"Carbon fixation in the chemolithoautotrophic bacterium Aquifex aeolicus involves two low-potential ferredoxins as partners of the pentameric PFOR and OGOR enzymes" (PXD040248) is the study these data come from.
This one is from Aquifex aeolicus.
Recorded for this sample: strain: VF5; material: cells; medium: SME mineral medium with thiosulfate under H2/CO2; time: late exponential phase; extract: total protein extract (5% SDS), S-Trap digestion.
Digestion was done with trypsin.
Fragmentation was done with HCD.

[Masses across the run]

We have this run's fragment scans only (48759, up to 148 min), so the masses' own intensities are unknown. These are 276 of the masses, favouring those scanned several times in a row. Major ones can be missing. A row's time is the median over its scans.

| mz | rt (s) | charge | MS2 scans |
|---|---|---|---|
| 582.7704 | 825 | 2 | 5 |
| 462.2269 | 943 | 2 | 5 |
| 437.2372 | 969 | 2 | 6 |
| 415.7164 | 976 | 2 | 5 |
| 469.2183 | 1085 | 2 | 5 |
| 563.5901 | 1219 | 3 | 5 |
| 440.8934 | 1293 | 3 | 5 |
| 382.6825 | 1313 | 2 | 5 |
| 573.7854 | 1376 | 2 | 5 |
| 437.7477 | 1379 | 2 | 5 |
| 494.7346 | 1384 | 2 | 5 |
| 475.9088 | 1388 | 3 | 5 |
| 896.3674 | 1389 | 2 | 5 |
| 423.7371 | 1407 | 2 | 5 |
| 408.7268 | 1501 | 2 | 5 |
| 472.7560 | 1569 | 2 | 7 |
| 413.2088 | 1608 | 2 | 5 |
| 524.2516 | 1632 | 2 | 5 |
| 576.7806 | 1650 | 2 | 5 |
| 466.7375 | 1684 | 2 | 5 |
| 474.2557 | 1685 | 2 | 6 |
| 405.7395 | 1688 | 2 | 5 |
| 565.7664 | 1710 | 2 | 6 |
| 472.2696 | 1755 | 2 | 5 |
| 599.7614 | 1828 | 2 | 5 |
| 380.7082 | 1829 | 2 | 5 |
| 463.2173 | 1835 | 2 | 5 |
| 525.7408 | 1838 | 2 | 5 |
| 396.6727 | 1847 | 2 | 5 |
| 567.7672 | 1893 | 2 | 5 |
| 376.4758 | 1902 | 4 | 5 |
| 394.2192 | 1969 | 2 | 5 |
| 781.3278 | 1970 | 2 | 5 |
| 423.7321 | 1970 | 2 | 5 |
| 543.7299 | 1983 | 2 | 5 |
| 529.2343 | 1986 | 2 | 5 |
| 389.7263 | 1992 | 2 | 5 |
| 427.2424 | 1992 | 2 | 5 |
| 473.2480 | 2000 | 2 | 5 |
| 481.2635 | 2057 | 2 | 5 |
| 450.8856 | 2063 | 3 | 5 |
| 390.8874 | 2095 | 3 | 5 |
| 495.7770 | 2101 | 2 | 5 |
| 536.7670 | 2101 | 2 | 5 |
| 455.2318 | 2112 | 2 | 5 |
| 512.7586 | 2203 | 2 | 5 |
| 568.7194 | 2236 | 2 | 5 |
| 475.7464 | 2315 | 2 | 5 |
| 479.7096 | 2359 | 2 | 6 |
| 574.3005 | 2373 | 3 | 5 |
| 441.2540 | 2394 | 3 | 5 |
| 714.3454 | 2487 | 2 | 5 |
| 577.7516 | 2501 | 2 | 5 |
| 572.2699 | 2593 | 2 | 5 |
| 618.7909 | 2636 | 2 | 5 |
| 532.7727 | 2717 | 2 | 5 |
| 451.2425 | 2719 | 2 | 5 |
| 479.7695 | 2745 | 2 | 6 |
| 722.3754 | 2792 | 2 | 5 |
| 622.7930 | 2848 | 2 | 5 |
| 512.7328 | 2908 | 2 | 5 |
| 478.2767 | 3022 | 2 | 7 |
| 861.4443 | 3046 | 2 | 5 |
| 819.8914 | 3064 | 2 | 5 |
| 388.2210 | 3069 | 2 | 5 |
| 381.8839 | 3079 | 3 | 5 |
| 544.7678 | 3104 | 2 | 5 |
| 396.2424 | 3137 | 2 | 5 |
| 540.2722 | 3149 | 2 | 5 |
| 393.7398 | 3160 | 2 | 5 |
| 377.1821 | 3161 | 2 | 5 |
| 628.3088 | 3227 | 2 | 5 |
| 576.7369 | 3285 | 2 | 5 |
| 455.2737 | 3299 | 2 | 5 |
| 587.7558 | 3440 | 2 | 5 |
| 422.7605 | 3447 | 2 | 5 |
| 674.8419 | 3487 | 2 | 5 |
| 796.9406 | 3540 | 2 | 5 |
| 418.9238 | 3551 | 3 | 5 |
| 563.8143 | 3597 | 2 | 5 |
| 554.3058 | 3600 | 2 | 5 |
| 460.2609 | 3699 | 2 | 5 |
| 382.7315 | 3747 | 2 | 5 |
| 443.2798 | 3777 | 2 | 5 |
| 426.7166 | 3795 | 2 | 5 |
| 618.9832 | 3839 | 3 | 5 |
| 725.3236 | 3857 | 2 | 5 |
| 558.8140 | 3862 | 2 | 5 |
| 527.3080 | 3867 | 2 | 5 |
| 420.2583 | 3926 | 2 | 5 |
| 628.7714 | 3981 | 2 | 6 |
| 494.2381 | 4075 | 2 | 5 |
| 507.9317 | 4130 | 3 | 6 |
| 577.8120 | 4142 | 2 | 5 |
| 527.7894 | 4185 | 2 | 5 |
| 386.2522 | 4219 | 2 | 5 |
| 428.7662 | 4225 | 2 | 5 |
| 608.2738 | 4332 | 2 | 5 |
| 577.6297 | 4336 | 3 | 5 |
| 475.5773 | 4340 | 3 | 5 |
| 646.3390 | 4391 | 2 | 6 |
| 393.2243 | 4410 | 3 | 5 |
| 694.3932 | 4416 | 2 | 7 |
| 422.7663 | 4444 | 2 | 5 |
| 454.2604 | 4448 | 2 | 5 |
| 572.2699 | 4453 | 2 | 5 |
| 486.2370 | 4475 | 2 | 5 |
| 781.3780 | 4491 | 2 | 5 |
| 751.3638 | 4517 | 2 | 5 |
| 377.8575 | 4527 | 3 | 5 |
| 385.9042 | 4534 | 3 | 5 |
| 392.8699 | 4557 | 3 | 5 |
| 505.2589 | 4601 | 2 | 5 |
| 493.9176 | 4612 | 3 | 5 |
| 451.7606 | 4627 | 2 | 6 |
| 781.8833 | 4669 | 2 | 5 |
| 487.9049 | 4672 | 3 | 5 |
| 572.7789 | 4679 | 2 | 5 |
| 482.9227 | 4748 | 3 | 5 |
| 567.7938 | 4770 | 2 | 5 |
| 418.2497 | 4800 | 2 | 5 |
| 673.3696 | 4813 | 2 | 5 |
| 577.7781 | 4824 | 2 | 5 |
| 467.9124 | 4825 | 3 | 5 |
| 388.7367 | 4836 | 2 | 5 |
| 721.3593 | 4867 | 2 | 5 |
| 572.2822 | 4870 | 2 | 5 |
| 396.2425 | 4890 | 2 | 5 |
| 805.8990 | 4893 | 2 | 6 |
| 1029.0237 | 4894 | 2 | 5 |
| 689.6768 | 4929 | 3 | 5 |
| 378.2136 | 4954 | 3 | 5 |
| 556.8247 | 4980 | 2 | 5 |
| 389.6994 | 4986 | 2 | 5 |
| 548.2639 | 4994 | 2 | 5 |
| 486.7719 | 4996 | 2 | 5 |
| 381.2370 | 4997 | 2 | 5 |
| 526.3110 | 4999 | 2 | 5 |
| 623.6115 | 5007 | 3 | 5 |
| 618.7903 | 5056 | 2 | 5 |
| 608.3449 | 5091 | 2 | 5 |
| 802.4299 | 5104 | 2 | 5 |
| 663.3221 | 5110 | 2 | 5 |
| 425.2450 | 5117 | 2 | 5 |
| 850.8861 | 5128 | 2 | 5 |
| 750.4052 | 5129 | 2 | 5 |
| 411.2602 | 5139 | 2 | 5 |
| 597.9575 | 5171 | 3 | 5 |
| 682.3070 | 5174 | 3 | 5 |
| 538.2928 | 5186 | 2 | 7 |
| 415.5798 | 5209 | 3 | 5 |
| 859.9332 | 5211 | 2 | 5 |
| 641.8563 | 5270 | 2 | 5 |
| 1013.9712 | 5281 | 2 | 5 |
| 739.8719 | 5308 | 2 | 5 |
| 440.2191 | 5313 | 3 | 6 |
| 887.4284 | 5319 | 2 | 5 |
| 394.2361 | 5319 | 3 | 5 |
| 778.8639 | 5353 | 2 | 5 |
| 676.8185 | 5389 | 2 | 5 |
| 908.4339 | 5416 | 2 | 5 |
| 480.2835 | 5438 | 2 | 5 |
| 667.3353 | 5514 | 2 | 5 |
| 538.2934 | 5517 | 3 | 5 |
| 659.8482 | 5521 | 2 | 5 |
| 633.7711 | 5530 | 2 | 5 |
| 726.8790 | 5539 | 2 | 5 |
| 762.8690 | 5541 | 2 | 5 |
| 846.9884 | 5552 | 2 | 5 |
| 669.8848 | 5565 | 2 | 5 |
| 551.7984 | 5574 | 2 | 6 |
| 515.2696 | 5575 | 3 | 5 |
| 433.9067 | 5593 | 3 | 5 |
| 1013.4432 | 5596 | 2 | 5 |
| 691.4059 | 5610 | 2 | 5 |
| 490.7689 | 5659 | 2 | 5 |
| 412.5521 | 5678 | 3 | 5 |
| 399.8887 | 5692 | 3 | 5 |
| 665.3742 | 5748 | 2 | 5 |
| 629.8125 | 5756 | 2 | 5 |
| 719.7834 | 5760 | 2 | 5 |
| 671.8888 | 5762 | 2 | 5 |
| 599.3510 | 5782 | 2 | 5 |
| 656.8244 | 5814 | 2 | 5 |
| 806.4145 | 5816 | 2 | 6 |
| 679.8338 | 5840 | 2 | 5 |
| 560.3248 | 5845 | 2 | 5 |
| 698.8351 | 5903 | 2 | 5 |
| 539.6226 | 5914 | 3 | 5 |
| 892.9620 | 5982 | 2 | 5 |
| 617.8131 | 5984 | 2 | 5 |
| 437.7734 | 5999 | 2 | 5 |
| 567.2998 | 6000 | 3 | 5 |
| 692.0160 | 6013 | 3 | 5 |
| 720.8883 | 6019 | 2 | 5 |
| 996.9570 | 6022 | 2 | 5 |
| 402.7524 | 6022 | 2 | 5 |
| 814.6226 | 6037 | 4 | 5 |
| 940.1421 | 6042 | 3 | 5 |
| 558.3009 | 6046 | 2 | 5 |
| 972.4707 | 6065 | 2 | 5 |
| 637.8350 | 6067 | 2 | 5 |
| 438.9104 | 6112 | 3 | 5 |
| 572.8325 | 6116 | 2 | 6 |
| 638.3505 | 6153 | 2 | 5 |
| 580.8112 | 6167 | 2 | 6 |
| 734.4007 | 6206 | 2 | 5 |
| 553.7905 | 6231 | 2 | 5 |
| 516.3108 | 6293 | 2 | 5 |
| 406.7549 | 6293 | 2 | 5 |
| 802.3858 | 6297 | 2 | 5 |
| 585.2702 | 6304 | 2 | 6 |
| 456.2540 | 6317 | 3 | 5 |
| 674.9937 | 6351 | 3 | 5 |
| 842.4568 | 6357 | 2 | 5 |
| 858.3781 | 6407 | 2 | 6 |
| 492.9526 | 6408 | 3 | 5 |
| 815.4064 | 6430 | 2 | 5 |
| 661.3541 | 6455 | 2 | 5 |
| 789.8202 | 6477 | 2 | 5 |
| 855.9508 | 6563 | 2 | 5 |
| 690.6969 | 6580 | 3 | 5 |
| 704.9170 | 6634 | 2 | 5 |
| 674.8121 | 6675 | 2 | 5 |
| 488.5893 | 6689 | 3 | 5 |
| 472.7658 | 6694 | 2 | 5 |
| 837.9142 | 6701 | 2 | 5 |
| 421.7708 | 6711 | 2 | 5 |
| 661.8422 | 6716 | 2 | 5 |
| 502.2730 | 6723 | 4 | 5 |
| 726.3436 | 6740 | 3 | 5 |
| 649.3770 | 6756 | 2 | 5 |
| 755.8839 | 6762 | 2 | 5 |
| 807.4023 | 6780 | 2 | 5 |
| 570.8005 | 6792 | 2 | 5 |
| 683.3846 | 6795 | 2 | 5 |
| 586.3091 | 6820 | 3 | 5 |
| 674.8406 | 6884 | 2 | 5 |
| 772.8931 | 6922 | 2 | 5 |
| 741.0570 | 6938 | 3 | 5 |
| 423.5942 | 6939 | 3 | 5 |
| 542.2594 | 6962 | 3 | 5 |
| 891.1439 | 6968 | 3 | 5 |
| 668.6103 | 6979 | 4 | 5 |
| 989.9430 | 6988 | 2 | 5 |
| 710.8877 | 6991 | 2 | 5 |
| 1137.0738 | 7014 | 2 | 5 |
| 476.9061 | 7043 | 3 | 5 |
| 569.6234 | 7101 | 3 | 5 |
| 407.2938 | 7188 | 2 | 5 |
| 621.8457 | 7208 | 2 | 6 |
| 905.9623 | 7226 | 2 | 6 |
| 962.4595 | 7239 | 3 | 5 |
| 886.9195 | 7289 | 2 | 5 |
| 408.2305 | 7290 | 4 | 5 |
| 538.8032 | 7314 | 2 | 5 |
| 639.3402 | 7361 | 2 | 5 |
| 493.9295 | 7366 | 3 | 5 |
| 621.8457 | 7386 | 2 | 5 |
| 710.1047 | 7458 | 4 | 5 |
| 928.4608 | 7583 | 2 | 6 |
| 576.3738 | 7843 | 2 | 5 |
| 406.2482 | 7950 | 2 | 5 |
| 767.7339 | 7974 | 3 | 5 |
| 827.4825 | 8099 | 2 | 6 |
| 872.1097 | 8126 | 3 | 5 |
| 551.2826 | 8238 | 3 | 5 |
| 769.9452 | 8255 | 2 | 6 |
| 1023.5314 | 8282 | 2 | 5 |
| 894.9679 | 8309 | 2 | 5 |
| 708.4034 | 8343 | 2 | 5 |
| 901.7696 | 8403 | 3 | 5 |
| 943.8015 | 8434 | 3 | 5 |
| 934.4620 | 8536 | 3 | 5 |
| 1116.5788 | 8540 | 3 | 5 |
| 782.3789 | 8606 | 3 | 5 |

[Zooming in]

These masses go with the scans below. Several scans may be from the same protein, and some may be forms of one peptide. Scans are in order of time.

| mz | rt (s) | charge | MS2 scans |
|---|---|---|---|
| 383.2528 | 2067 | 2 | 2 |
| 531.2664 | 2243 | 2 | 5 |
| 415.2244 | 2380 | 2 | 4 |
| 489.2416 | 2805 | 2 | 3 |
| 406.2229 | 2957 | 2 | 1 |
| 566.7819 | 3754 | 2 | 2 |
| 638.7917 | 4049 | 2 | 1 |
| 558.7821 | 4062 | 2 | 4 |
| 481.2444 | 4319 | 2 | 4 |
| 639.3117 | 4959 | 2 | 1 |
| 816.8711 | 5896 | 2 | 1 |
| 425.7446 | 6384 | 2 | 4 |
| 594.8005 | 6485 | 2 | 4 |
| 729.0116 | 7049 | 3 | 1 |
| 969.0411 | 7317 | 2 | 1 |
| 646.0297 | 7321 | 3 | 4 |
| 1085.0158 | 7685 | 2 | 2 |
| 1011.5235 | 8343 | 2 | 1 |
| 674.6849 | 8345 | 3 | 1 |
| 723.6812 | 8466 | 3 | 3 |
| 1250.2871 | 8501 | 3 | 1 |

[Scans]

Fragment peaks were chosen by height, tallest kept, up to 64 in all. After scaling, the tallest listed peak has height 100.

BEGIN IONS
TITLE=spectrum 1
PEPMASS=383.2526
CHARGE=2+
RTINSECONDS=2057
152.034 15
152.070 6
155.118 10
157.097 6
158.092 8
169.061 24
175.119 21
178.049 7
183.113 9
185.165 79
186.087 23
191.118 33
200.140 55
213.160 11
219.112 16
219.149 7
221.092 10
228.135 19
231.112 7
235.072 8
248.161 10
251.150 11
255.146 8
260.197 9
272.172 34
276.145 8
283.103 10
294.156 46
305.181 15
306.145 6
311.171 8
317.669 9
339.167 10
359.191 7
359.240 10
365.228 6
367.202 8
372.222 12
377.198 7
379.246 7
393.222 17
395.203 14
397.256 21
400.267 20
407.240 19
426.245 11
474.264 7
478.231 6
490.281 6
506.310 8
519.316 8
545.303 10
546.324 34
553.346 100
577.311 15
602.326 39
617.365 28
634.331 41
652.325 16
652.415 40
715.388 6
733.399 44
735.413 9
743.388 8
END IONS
Proposed peptides: {"IVGVHLK": 0.75}
From: Aconitate hydratase A (aco, O67656), if the peptide is right
Peak identities:
mz,ion
185.165,a2
213.160,b2
260.197,y2
294.156,GVH internal
379.246,y3-18
393.222,VGVH internal
397.256,y3
407.240,GVHL internal
506.310,b5
553.346,y5
652.415,y6

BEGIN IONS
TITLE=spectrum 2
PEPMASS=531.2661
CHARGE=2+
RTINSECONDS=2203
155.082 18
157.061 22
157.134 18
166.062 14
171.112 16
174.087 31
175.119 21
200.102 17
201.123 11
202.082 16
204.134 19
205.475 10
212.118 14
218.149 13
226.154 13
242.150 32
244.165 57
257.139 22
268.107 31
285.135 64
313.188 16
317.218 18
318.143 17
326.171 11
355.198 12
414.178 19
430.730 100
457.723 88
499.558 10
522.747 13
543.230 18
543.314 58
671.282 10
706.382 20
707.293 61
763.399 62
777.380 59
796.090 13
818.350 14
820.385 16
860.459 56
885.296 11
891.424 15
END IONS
Proposed peptides: {"NSPGYPEVAK": 0.99}
From: Probable septum site-determining protein MinC (minC, O67034)
Peak identities:
mz,ion
174.087,a2
201.123,y2-17
202.082,b2
218.149,y2
317.218,y3
318.143,PGY internal
326.171,PEV internal
430.730,y8^2
522.747,precursor-17^2
543.314,y5
706.382,y6
763.399,y7
860.459,y8

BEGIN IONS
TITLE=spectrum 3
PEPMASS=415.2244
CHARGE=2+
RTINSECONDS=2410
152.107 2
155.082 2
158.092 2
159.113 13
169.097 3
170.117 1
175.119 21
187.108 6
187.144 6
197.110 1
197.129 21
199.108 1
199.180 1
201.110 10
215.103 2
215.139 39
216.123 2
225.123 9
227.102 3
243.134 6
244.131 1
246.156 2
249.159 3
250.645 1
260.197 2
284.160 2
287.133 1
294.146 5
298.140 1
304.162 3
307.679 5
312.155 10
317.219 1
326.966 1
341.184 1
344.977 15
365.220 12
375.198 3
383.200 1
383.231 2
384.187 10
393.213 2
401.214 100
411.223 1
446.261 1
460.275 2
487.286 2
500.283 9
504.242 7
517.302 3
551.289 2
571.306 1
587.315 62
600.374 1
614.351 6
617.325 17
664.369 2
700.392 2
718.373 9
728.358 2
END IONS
Proposed peptides: {"ELSVPER": 0.99}
From: Aconitate hydratase A (aco, O67656)
Peak identities:
mz,ion
158.092,y1-17
159.113,SV-28 internal
169.097,SV-18 internal
175.119,y1
187.108,SV internal
197.129,VP internal
199.108,PE-28 internal
215.139,a2
225.123,b2-18
227.102,PE internal
243.134,b2
250.645,y4^2
284.160,SVP internal
287.133,y2-17
304.162,y2
312.155,b3-18
383.200,y3-18
384.187,y3-17
401.214,y3
411.223,b4-18
500.283,y4
587.315,y5
700.392,y6

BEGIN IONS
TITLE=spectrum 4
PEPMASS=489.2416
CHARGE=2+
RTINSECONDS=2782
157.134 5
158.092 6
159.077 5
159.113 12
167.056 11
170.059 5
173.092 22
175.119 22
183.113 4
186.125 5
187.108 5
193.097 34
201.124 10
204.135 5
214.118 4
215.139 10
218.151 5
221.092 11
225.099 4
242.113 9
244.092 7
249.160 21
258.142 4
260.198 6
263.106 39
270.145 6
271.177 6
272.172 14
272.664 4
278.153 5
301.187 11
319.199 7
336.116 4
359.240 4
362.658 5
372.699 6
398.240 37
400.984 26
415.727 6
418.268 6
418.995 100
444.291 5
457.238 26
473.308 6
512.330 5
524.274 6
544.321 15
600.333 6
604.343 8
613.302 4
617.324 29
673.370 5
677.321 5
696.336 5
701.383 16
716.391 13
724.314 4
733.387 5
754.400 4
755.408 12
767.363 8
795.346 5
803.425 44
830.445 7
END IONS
Proposed peptides: {"M(ox)PEWVTAK": 0.90}
From: Aconitate hydratase A (aco, O67656)
Peak identities:
mz,ion
201.124,y2-17
218.151,y2
301.187,y3-18
319.199,y3
415.727,y7^2
418.268,y4
604.343,y5
696.336,b6-64
733.387,y6
830.445,y7

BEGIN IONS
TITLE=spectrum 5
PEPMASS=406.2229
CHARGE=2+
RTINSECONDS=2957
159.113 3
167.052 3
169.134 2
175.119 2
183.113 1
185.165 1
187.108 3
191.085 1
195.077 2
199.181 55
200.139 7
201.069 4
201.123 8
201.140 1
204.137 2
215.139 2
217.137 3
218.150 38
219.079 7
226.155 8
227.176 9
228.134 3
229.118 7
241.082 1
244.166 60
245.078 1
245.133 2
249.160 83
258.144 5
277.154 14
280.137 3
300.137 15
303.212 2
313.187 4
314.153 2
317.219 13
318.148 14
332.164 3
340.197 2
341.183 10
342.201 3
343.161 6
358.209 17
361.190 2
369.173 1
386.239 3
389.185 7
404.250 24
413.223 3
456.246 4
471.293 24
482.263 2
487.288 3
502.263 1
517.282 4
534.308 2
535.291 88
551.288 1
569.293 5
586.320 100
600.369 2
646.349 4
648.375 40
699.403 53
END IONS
Proposed peptides: {"YLMSVAK": 0.99}
From: Aconitate hydratase A (aco, O67656)
Peak identities:
mz,ion
200.139,y2-18
201.123,y2-17
218.150,y2
249.160,a2
258.144,SVA internal
277.154,b2
300.137,MSV-18 internal
314.153,LMS-18 internal
317.219,y3
318.148,MSV internal
332.164,LMS internal
386.239,y4-18
389.185,MSVA internal
404.250,y4
517.282,y5-18
535.291,y5
648.375,y6
Probable co-eluting peptide: IIDINPK/2 at m/z 406.75, with b2 227.176, y2 244.166, b3 342.201, y3 358.209, y4 471.293, y5 586.320, y6 699.403

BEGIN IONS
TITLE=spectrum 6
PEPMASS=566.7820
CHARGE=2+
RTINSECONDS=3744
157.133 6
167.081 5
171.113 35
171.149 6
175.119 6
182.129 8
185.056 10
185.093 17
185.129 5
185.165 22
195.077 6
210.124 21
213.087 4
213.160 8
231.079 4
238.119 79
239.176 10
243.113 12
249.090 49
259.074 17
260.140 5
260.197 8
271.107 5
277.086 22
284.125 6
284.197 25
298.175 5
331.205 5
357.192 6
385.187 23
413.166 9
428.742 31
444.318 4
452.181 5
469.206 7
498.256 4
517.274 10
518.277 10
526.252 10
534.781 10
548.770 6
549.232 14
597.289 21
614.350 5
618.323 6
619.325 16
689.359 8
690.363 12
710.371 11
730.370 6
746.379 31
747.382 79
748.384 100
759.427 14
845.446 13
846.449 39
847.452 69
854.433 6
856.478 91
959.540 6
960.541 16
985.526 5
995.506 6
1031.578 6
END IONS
Proposed peptides: {"M(ox)EPGEEIAIK": 0.99}
From: Aconitate hydratase A (aco, O67656)
Peak identities:
mz,ion
213.087,b2-64
249.090,a2
259.074,b2-18
260.197,y2
277.086,b2
284.125,EPG internal
413.166,EPGE internal
428.742,y8^2
444.318,y4
526.252,PGEEI internal
534.781,precursor-64^2
597.289,PGEEIA internal
759.427,y7
856.478,y8
985.526,y9

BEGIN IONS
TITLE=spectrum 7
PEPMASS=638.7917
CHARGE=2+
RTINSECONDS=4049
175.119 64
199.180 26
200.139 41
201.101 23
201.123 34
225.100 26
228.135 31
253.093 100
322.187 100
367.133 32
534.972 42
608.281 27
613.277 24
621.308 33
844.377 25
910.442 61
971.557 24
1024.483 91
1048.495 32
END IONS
Proposed peptides: {"DHNMLQTDFR": 0.70}
From: Aconitate hydratase A (aco, O67656), if the peptide is right
Peak identities:
mz,ion
175.119,y1
225.100,a2
253.093,b2
322.187,y2
367.133,b3
910.442,y7
1024.483,y8

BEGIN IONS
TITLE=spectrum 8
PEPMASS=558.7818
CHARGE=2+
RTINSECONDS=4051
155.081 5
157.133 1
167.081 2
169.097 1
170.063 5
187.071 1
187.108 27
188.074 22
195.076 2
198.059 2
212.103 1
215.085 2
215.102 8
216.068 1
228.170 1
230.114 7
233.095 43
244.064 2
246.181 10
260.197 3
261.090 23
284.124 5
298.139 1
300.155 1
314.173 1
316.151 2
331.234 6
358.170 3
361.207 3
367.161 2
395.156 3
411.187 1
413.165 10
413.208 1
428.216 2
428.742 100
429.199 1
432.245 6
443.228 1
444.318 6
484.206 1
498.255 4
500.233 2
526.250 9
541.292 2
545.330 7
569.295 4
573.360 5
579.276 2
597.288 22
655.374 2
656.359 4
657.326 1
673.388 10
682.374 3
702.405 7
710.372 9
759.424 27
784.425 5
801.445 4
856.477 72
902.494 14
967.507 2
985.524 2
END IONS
Relative to scan 6, this peptide measures about 16.00 Da lighter. Shared peaks include scan 6's y2, y4, y7, y8, y8^2 and y9. Moved by the same mass: scan 6's b2 to 261.090.
Proposed peptides: {"MEPGEEIAIK": 0.99}
From: Aconitate hydratase A (aco, O67656)
Peak identities:
mz,ion
155.081,PG internal
187.071,GE internal
233.095,a2
260.197,y2
261.090,b2
284.124,EPG internal
314.173,EIA internal
331.234,y3
413.165,EPGE internal
428.742,y8^2
429.199,GEEI internal
444.318,y4
526.250,PGEEI internal
573.360,y5
597.288,PGEEIA internal
702.405,y6
759.424,y7
856.477,y8
967.507,y9-18
985.524,y9

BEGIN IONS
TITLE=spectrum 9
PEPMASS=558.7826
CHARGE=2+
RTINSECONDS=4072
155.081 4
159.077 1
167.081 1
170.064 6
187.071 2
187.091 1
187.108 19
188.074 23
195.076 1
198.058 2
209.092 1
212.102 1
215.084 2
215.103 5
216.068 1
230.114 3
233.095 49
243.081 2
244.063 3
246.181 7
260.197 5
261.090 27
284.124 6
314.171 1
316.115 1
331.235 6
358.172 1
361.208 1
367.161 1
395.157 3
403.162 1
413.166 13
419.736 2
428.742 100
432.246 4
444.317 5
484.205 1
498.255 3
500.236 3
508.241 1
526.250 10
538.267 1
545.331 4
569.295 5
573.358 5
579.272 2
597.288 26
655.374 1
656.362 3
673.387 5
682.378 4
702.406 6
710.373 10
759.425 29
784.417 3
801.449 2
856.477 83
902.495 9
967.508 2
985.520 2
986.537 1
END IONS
Same precursor as scan 8 and at about the same time. The peaks in common include scan 8's y3, y4, y5, y6, y7, y8, y8^2 and y9.
Proposed peptides: {"MEPGEEIAIK": 0.99}
From: Aconitate hydratase A (aco, O67656)
Peak identities:
mz,ion
155.081,PG internal
159.077,GE-28 internal
187.071,GE internal
233.095,a2
243.081,b2-18
260.197,y2
261.090,b2
284.124,EPG internal
314.171,EIA internal
316.115,GEE internal
331.235,y3
413.166,EPGE internal
419.736,y8-18^2
428.742,y8^2
444.317,y4
526.250,PGEEI internal
573.358,y5
597.288,PGEEIA internal
702.406,y6
759.425,y7
856.477,y8
967.508,y9-18
985.520,y9

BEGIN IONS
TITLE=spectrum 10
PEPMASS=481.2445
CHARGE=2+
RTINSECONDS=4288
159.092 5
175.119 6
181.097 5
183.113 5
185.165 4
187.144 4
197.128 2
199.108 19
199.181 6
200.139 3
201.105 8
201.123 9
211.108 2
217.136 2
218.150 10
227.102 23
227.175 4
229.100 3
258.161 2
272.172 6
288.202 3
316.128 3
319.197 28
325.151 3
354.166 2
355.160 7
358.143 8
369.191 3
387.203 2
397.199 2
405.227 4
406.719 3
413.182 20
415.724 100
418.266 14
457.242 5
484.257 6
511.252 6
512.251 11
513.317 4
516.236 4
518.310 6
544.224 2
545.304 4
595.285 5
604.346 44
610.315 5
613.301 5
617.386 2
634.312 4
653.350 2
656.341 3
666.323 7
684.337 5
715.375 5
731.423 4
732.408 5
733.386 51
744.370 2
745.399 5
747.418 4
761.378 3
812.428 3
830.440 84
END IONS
Against scan 4, the neutral mass is about 15.99 Da lighter. Recurring here: scan 4's y2, y3, y4, y5, y6, y7 and y7^2.
Proposed peptides: {"MPEWVTAK": 0.99}
From: Aconitate hydratase A (aco, O67656)
Peak identities:
mz,ion
159.092,Imm-W
199.108,PE-28 internal
200.139,y2-18
201.105,a2
201.123,y2-17
218.150,y2
227.102,PE internal
229.100,b2
316.128,EW internal
319.197,y3
358.143,b3
369.191,WVT-18 internal
387.203,WVT internal
406.719,y7-18^2
413.182,PEW internal
415.724,y7^2
418.266,y4
512.251,PEWV internal
544.224,b4
604.346,y5
613.301,PEWVT internal
684.337,PEWVTA internal
715.375,y6-18
733.386,y6
812.428,y7-18
830.440,y7

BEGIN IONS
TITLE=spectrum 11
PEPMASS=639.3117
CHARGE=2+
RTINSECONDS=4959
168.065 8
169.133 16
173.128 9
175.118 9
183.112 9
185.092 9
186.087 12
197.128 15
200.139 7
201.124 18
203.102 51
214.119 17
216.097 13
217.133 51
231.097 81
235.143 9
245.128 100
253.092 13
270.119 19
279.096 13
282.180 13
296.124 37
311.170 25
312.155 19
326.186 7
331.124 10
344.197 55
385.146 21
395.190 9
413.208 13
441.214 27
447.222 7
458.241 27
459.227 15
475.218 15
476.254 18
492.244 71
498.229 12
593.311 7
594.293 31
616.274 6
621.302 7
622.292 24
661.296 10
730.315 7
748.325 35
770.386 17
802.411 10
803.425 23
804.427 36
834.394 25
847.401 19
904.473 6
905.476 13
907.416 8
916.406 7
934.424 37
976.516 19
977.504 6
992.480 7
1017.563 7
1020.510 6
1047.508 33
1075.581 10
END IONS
Proposed peptides: {"TELSVSYIDHN": 0.90}
From: Aconitate hydratase A (aco, O67656)
Peak identities:
mz,ion
203.102,a2
231.097,b2
253.092,y2-17
270.119,y2
385.146,y3
498.229,y4
661.296,y5
730.315,y6-18
748.325,y6
847.401,y7
916.406,y8-18
934.424,y8
1047.508,y9

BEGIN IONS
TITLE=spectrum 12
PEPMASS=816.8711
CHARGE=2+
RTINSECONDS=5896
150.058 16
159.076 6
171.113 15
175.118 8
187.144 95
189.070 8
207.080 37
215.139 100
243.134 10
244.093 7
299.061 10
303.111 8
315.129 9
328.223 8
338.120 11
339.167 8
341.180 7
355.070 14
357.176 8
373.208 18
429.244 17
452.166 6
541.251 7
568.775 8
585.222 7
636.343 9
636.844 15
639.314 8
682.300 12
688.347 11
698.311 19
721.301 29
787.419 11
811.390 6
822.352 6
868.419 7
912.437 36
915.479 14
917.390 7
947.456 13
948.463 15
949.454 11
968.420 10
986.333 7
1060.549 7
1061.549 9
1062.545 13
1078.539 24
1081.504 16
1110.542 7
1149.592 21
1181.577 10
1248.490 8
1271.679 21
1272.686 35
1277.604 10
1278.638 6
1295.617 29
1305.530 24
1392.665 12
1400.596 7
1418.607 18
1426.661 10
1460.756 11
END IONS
Proposed peptides: {"TLLGSDSHTPTAGGMGM": 0.99}
From: Aconitate hydratase A (aco, O67656)
Peak identities:
mz,ion
150.058,y1
171.113,LG internal
187.144,a2
189.070,y2-18
207.080,y2
215.139,b2
303.111,GGMG internal
328.223,b3
338.120,y3
452.166,y5
639.314,b14-18^2
721.301,y8
811.390,b8
822.352,y9
912.437,b9
1110.542,b11
1181.577,b12
1248.490,y13
1277.604,b14-18
1295.617,b14
1305.530,y14
1400.596,y15-18
1418.607,y15
1426.661,b15

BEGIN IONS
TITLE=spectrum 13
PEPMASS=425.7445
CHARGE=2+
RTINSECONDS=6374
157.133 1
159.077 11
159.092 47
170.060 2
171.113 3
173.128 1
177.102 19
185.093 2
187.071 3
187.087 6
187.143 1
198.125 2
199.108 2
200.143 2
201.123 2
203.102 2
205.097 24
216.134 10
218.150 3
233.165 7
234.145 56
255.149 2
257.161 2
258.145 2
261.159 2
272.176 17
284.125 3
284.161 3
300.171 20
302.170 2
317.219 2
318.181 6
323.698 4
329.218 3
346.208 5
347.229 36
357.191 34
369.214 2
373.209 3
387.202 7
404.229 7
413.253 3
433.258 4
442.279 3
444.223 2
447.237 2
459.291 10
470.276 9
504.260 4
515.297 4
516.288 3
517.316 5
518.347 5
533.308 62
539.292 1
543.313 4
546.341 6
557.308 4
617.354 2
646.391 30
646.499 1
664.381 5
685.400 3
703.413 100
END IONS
Proposed peptides: {"FGIWLSK": 0.98}
From: Aconitate hydratase A (aco, O67656)
Peak identities:
mz,ion
159.092,Imm-W
171.113,GI internal
173.128,LS-28 internal
177.102,a2
187.087,b2-18
201.123,LS internal
205.097,b2
216.134,y2-18
234.145,y2
300.171,b3-18
318.181,b3
323.698,y5^2
329.218,y3-18
347.229,y3
357.191,GIW internal
387.202,WLS internal
413.253,IWL internal
470.276,GIWL internal
504.260,b4
515.297,y4-18
533.308,y4
646.391,y5
685.400,y6-18
703.413,y6

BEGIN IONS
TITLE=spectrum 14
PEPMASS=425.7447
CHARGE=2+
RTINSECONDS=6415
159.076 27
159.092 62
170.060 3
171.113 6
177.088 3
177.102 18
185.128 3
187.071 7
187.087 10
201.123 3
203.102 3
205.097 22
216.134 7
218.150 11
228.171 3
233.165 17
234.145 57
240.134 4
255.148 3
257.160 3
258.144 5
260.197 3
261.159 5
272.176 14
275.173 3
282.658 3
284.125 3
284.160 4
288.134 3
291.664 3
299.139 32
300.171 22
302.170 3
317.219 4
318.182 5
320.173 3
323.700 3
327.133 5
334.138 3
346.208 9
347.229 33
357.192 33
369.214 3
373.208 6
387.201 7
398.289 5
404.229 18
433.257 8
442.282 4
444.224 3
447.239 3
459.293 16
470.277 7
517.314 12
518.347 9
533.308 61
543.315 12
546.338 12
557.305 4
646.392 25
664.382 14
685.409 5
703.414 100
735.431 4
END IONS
The same precursor as scan 13. Recurring here: scan 13's b2, b3, y2, y3, y4, y5, y5^2 and y6.
Proposed peptides: {"FGIWLSK": 0.98}
From: Aconitate hydratase A (aco, O67656)
Peak identities:
mz,ion
159.092,Imm-W
171.113,GI internal
177.102,a2
187.087,b2-18
201.123,LS internal
205.097,b2
216.134,y2-18
234.145,y2
300.171,b3-18
318.182,b3
323.700,y5^2
347.229,y3
357.192,GIW internal
387.201,WLS internal
470.277,GIWL internal
533.308,y4
646.392,y5
685.409,y6-18
703.414,y6

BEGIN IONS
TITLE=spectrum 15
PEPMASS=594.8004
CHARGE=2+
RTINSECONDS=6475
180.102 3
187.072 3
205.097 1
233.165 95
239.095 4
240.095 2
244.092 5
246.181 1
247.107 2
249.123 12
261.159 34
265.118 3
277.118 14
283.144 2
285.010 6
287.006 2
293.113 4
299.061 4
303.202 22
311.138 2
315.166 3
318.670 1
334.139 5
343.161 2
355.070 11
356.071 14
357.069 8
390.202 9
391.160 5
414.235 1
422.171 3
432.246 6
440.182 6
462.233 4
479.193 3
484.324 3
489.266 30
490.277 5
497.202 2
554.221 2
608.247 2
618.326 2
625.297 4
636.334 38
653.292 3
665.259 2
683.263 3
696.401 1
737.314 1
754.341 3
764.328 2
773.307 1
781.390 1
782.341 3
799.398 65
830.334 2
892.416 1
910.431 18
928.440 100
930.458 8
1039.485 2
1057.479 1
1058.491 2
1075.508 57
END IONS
Proposed peptides: {"IFEYFGEGVK": 0.99}
From: Aconitate hydratase A (aco, O67656)
Peak identities:
mz,ion
187.072,GE internal
205.097,FG internal
233.165,a2
244.092,GEG internal
246.181,y2
249.123,FE-28 internal
261.159,b2
265.118,EY-28 internal
277.118,FE internal
283.144,YF-28 internal
293.113,EY internal
303.202,y3
311.138,YF internal
318.670,y6^2
334.139,FGE internal
343.161,GEGV internal
390.202,b3
391.160,FGEG internal
414.235,y4-18
422.171,FEY-18 internal
432.246,y4
440.182,FEY internal
489.266,y5
497.202,EYFG internal
618.326,y6-18
636.334,y6
781.390,y7-18
799.398,y7
910.431,y8-18
928.440,y8
1058.491,y9-17
1075.508,y9

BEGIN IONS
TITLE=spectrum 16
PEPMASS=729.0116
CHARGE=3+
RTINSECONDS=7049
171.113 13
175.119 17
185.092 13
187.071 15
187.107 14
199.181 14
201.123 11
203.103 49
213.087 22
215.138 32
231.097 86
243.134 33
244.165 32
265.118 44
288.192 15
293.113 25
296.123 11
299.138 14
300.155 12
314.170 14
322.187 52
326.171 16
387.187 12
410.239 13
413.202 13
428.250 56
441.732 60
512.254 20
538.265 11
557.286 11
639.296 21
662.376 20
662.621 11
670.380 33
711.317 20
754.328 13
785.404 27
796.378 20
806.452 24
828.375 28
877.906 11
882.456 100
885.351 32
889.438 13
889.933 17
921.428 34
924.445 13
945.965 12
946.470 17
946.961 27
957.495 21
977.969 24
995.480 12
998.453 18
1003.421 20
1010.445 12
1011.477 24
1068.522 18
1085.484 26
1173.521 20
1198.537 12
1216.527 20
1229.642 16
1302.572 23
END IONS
Proposed peptides: {"TELSVSYIDHNM(ox)LQTDFR": 0.90}
From: Aconitate hydratase A (aco, O67656)
Peak identities:
mz,ion
175.119,y1
203.103,a2
213.087,b2-18
231.097,b2
322.187,y2
326.171,b3-18
413.202,b4-18
538.265,y4
796.378,y13-64^2
828.375,y13^2
877.906,y14^2
921.428,y15^2
945.965,y16-64^2
946.470,y16-64^2+i
977.969,y16^2
Probable co-eluting peptide: YEDVVHMEIGEPDLEPSPK/3 at m/z 728.68, with y2 244.165, b2 293.113, y4 428.250, y6 670.380, y7 785.404, y8 882.456, b8 1003.421, y10 1068.522, b10 1173.521, b11 1302.572

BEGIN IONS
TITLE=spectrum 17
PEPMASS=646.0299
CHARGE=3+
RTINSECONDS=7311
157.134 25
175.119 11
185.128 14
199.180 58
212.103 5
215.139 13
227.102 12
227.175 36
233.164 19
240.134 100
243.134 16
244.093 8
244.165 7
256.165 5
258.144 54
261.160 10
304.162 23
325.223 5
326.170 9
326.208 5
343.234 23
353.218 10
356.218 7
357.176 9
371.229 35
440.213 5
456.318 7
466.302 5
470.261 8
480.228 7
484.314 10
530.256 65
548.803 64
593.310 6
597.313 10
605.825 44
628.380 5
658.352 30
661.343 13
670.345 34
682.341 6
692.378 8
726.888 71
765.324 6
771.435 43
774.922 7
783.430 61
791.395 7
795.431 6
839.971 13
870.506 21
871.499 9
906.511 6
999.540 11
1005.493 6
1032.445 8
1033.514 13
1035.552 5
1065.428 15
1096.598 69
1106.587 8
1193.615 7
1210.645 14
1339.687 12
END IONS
Proposed peptides: {"GSLIILENPEVLKPEER": 0.99}
From: Probable septum site-determining protein MinC (minC, O67034)
Peak identities:
mz,ion
175.119,y1
199.180,LI-28 internal
212.103,NP internal
215.139,LE-28 internal
227.102,PE internal
227.175,LI internal
240.134,b3-18
243.134,LE internal
244.093,EN internal
258.144,b3
304.162,y2
326.170,PEV internal
343.234,a4
353.218,b4-18
356.218,ILE internal
357.176,LEN internal
371.229,b4
440.213,NPEV internal
456.318,a5
466.302,b5-18
470.261,ILEN internal
484.314,b5
530.256,y4
548.803,y9^2
597.313,y10-17^2
605.825,y10^2
658.352,y5
661.343,y11-18^2
670.345,y11^2
726.888,y12^2
771.435,y6
774.922,y13-17^2
783.430,y13^2
839.971,y14^2
870.506,y7
999.540,y8
1096.598,y9
1193.615,y10-17
1210.645,y10
1339.687,y11

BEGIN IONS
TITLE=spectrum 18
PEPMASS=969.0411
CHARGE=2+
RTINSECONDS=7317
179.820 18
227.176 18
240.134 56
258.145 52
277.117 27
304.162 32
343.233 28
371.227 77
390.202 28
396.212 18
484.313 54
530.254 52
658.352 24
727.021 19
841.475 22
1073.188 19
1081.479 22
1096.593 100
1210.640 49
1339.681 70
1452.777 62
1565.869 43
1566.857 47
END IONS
Proposed peptides: {"GSLIILENPEVLKPEER selected as M+1": 0.99}
From: Probable septum site-determining protein MinC (minC, O67034)
Peak identities:
mz,ion
227.176,LI internal
240.134,b3-18
258.145,b3
304.162,y2
343.233,a4
371.227,b4
484.313,b5
530.254,y4
658.352,y5
1096.593,y9
1210.640,y10
1339.681,y11
1452.777,y12
1565.869,y13

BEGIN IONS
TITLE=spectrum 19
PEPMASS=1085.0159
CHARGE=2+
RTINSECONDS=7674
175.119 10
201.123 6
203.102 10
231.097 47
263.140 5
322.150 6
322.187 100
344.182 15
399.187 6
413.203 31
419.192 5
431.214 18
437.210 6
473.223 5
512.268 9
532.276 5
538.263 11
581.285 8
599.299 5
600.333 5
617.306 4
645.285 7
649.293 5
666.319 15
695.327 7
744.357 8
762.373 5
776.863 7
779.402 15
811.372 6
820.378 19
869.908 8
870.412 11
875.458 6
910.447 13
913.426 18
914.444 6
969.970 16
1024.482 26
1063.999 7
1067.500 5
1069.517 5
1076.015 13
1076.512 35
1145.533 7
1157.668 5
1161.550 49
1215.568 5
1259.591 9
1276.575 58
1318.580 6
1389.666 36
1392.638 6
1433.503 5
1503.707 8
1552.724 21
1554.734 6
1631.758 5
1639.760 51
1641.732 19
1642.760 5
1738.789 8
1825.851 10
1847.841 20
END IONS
Relative to scan 16, this peptide measures about 16.00 Da lighter. The peaks in common include that scan's b2, y1, y2 and y4. Shifted by that mass, divided by the ion's charge: scan 16's y13^2 to 820.378, y14^2 to 869.908, y15^2 to 913.426, y16^2 to 969.970.
Proposed peptides: {"TELSVSYIDHNMLQTDFR": 0.99}
From: Aconitate hydratase A (aco, O67656)
Peak identities:
mz,ion
175.119,y1
201.123,LS internal
203.102,a2
231.097,b2
322.187,y2
344.182,b3
413.203,b4-18
431.214,b4
437.210,y3
512.268,b5-18
538.263,y4
581.285,y9^2
599.299,b6-18
617.306,b6
649.293,y5-17
666.319,y5
695.327,y11^2
762.373,b7-18
776.863,y12^2
779.402,y6
811.372,y13-18^2
820.378,y13^2
869.908,y14^2
870.412,y14^2+i
875.458,b8-18
910.447,y7
913.426,y15^2
969.970,y16^2
1024.482,y8
1076.015,precursor-18^2
1076.512,precursor-17^2
1145.533,b10
1161.550,y9
1259.591,b11
1276.575,y10
1389.666,y11
1503.707,b13
1552.724,y12
1631.758,b14
1639.760,y13
1738.789,y14
1825.851,y15
1847.841,b16

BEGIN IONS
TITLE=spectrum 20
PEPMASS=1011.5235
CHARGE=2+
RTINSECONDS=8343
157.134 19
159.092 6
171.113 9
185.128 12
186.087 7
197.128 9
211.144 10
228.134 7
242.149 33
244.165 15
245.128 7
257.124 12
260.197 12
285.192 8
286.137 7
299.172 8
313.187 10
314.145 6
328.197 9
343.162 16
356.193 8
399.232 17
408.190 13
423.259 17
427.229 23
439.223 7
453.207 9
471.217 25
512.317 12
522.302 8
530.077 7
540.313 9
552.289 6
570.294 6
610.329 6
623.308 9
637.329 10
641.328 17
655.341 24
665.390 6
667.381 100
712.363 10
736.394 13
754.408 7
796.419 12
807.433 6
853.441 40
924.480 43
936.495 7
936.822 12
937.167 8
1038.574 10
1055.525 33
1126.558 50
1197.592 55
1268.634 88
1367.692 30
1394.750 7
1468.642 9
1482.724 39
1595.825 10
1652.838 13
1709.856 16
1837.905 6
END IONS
Proposed peptides: {"AIGAGGLDVAAAMAGEPFYLK": 0.99}
From: Aconitate hydratase A (aco, O67656)
Peak identities:
mz,ion
157.134,a2
171.113,IG internal
185.128,b2
186.087,GAG internal
228.134,GGL internal
242.149,b3
245.128,PF internal
260.197,y2
285.192,a4
286.137,GLD internal
299.172,IGAG internal
313.187,b4
343.162,GGLD internal
399.232,a6
408.190,PFY internal
423.259,y3
427.229,b6
512.317,a7
522.302,b7-18
540.313,b7
637.329,b8-18
655.341,b8
667.381,y5
736.394,b9-18
754.408,b9
796.419,y6
807.433,b10-18
853.441,y7
924.480,y8
1055.525,y9
1126.558,y10
1197.592,y11
1268.634,y12
1367.692,y13
1482.724,y14
1595.825,y15
1652.838,y16
1709.856,y17
1837.905,y19

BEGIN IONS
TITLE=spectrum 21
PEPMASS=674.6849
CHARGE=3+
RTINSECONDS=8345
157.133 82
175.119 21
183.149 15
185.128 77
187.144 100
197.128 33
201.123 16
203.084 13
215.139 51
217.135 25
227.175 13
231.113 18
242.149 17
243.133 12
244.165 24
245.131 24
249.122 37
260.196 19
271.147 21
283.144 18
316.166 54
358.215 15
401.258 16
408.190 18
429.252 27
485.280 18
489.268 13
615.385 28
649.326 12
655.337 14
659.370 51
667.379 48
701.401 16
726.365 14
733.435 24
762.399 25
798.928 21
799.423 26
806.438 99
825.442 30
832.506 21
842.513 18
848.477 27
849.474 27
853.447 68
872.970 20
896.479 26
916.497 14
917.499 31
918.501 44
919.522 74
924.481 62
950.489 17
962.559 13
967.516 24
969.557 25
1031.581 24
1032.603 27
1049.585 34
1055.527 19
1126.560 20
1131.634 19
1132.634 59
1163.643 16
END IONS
The same neutral mass as scan 20, in a different charge state and at about the same time. The peaks in common include scan 20's b3, b8, y2, y5, y7, y8, y9 and y10.
Proposed peptides: {"AIGAGGLDVAAAMAGEPFYLK": 0.99}
From: Aconitate hydratase A (aco, O67656)
Peak identities:
mz,ion
157.133,a2
185.128,b2
242.149,b3
260.196,y2
408.190,PFY internal
655.337,b8
667.379,y5
825.442,b10
853.447,y7
896.479,b11
924.481,y8
967.516,b12
1055.527,y9
1126.560,y10

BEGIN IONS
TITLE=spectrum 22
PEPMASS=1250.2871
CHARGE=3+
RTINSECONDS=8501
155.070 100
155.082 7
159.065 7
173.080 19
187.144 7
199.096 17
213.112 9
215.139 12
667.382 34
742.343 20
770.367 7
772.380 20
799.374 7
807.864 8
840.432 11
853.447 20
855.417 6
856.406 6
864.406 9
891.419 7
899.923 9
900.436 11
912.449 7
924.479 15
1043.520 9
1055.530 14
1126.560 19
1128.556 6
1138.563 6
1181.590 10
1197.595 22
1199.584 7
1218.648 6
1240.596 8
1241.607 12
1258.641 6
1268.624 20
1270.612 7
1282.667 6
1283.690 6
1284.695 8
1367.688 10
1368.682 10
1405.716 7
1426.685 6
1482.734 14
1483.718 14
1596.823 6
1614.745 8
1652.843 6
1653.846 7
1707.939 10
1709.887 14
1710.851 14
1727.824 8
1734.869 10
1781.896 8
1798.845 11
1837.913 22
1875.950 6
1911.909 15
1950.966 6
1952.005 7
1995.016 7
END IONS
Compared with scan 21, the neutral mass is about 1726.81 Da heavier. The peaks in common include that scan's y5, y7, y8, y9 and y10. Shifted by that mass: that scan's b2 to 1911.909 (b20 here).
Proposed peptides: {"TLLGSDSHTPTAGGMGMLAIGAGGLDVAAAMAGEPFYLK": 0.99}
From: Aconitate hydratase A (aco, O67656)
Peak identities:
mz,ion
187.144,a2
215.139,b2
667.382,y5
742.343,b16^2
807.864,b17^2
853.447,y7
855.417,y17^2
864.406,b18^2
899.923,b19^2
912.449,b9
924.479,y8
1055.530,y9
1126.560,y10
1181.590,b12
1197.595,y11
1268.624,y12
1367.688,y13
1368.682,y13+i
1426.685,b15
1482.734,y14
1614.745,b17
1652.843,y16
1653.846,y16+i
1709.887,y17
1727.824,b18
1798.845,b19
1837.913,y19
1911.909,b20
1950.966,y20

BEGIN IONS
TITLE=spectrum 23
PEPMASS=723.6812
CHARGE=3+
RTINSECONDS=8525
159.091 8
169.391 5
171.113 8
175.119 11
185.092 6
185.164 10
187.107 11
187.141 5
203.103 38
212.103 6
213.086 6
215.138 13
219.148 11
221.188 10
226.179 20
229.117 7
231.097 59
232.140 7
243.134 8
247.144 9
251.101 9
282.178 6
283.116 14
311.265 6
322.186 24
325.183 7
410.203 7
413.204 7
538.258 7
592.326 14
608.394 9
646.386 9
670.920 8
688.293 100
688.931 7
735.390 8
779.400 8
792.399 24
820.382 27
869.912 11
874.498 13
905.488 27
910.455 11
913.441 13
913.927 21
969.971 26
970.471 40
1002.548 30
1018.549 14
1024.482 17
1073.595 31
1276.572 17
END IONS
The same neutral mass as scan 19, in a different charge state, but 14 min later. Recurring here: scan 19's y6, y7, y8, y10, y13^2, y14^2, y15^2 and y16^2.
Proposed peptides: {"TELSVSYIDHNMLQTDFR": 0.99}
From: Aconitate hydratase A (aco, O67656)
Peak identities:
mz,ion
175.119,y1
203.103,a2
213.086,b2-18
231.097,b2
322.186,y2
413.204,b4-18
538.258,y4
779.400,y6
820.382,y13^2
869.912,y14^2
910.455,y7
913.441,y15^2
969.971,y16^2
970.471,y16^2+i
1024.482,y8
1276.572,y10

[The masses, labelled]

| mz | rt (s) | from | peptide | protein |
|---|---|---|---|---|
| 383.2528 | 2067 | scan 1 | IVGVHLK (uncertain) | aco, if the peptide is right |
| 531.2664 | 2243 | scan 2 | NSPGYPEVAK | minC |
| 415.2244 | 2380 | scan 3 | ELSVPER | aco |
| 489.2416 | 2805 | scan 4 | M(ox)PEWVTAK | aco |
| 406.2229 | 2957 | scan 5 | YLMSVAK | aco |
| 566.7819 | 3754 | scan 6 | M(ox)EPGEEIAIK | aco |
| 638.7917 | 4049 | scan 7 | DHNMLQTDFR (uncertain) | aco, if the peptide is right |
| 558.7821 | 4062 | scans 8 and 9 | MEPGEEIAIK | aco |
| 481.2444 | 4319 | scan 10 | MPEWVTAK | aco |
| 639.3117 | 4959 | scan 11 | TELSVSYIDHN | aco |
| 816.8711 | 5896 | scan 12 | TLLGSDSHTPTAGGMGM | aco |
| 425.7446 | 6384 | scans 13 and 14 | FGIWLSK | aco |
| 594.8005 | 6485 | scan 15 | IFEYFGEGVK | aco |
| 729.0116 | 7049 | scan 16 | TELSVSYIDHNM(ox)LQTDFR | aco |
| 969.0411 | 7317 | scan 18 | GSLIILENPEVLKPEER selected as M+1 | minC |
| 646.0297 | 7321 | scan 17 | GSLIILENPEVLKPEER | minC |
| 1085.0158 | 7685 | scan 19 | TELSVSYIDHNMLQTDFR | aco |
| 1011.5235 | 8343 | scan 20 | AIGAGGLDVAAAMAGEPFYLK | aco |
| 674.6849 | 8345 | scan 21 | AIGAGGLDVAAAMAGEPFYLK | aco |
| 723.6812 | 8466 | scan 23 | TELSVSYIDHNMLQTDFR | aco |
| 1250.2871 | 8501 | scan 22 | TLLGSDSHTPTAGGMGMLAIGAGGLDVAAAMAGEPFYLK | aco |

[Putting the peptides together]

- Scans 2, 17 and 18: 2 peptides of Probable septum site-determining protein MinC (minC, O67034). These scans cover residues 40-56 and 170-179 of its 201 residues.
- Scans 3, 4, 5, 6, 8, 9, 10, 11, 12, 13, 14, 15, 16, 19, 20, 21, 22 and 23: 11 peptides of Aconitate hydratase A (aco, O67656). These scans cover residues 20-29, 57-74, 81-87, 89-95, 115-153, 166-173 and 192-208 of its 659 residues. Scans 1 and 7 may belong here too.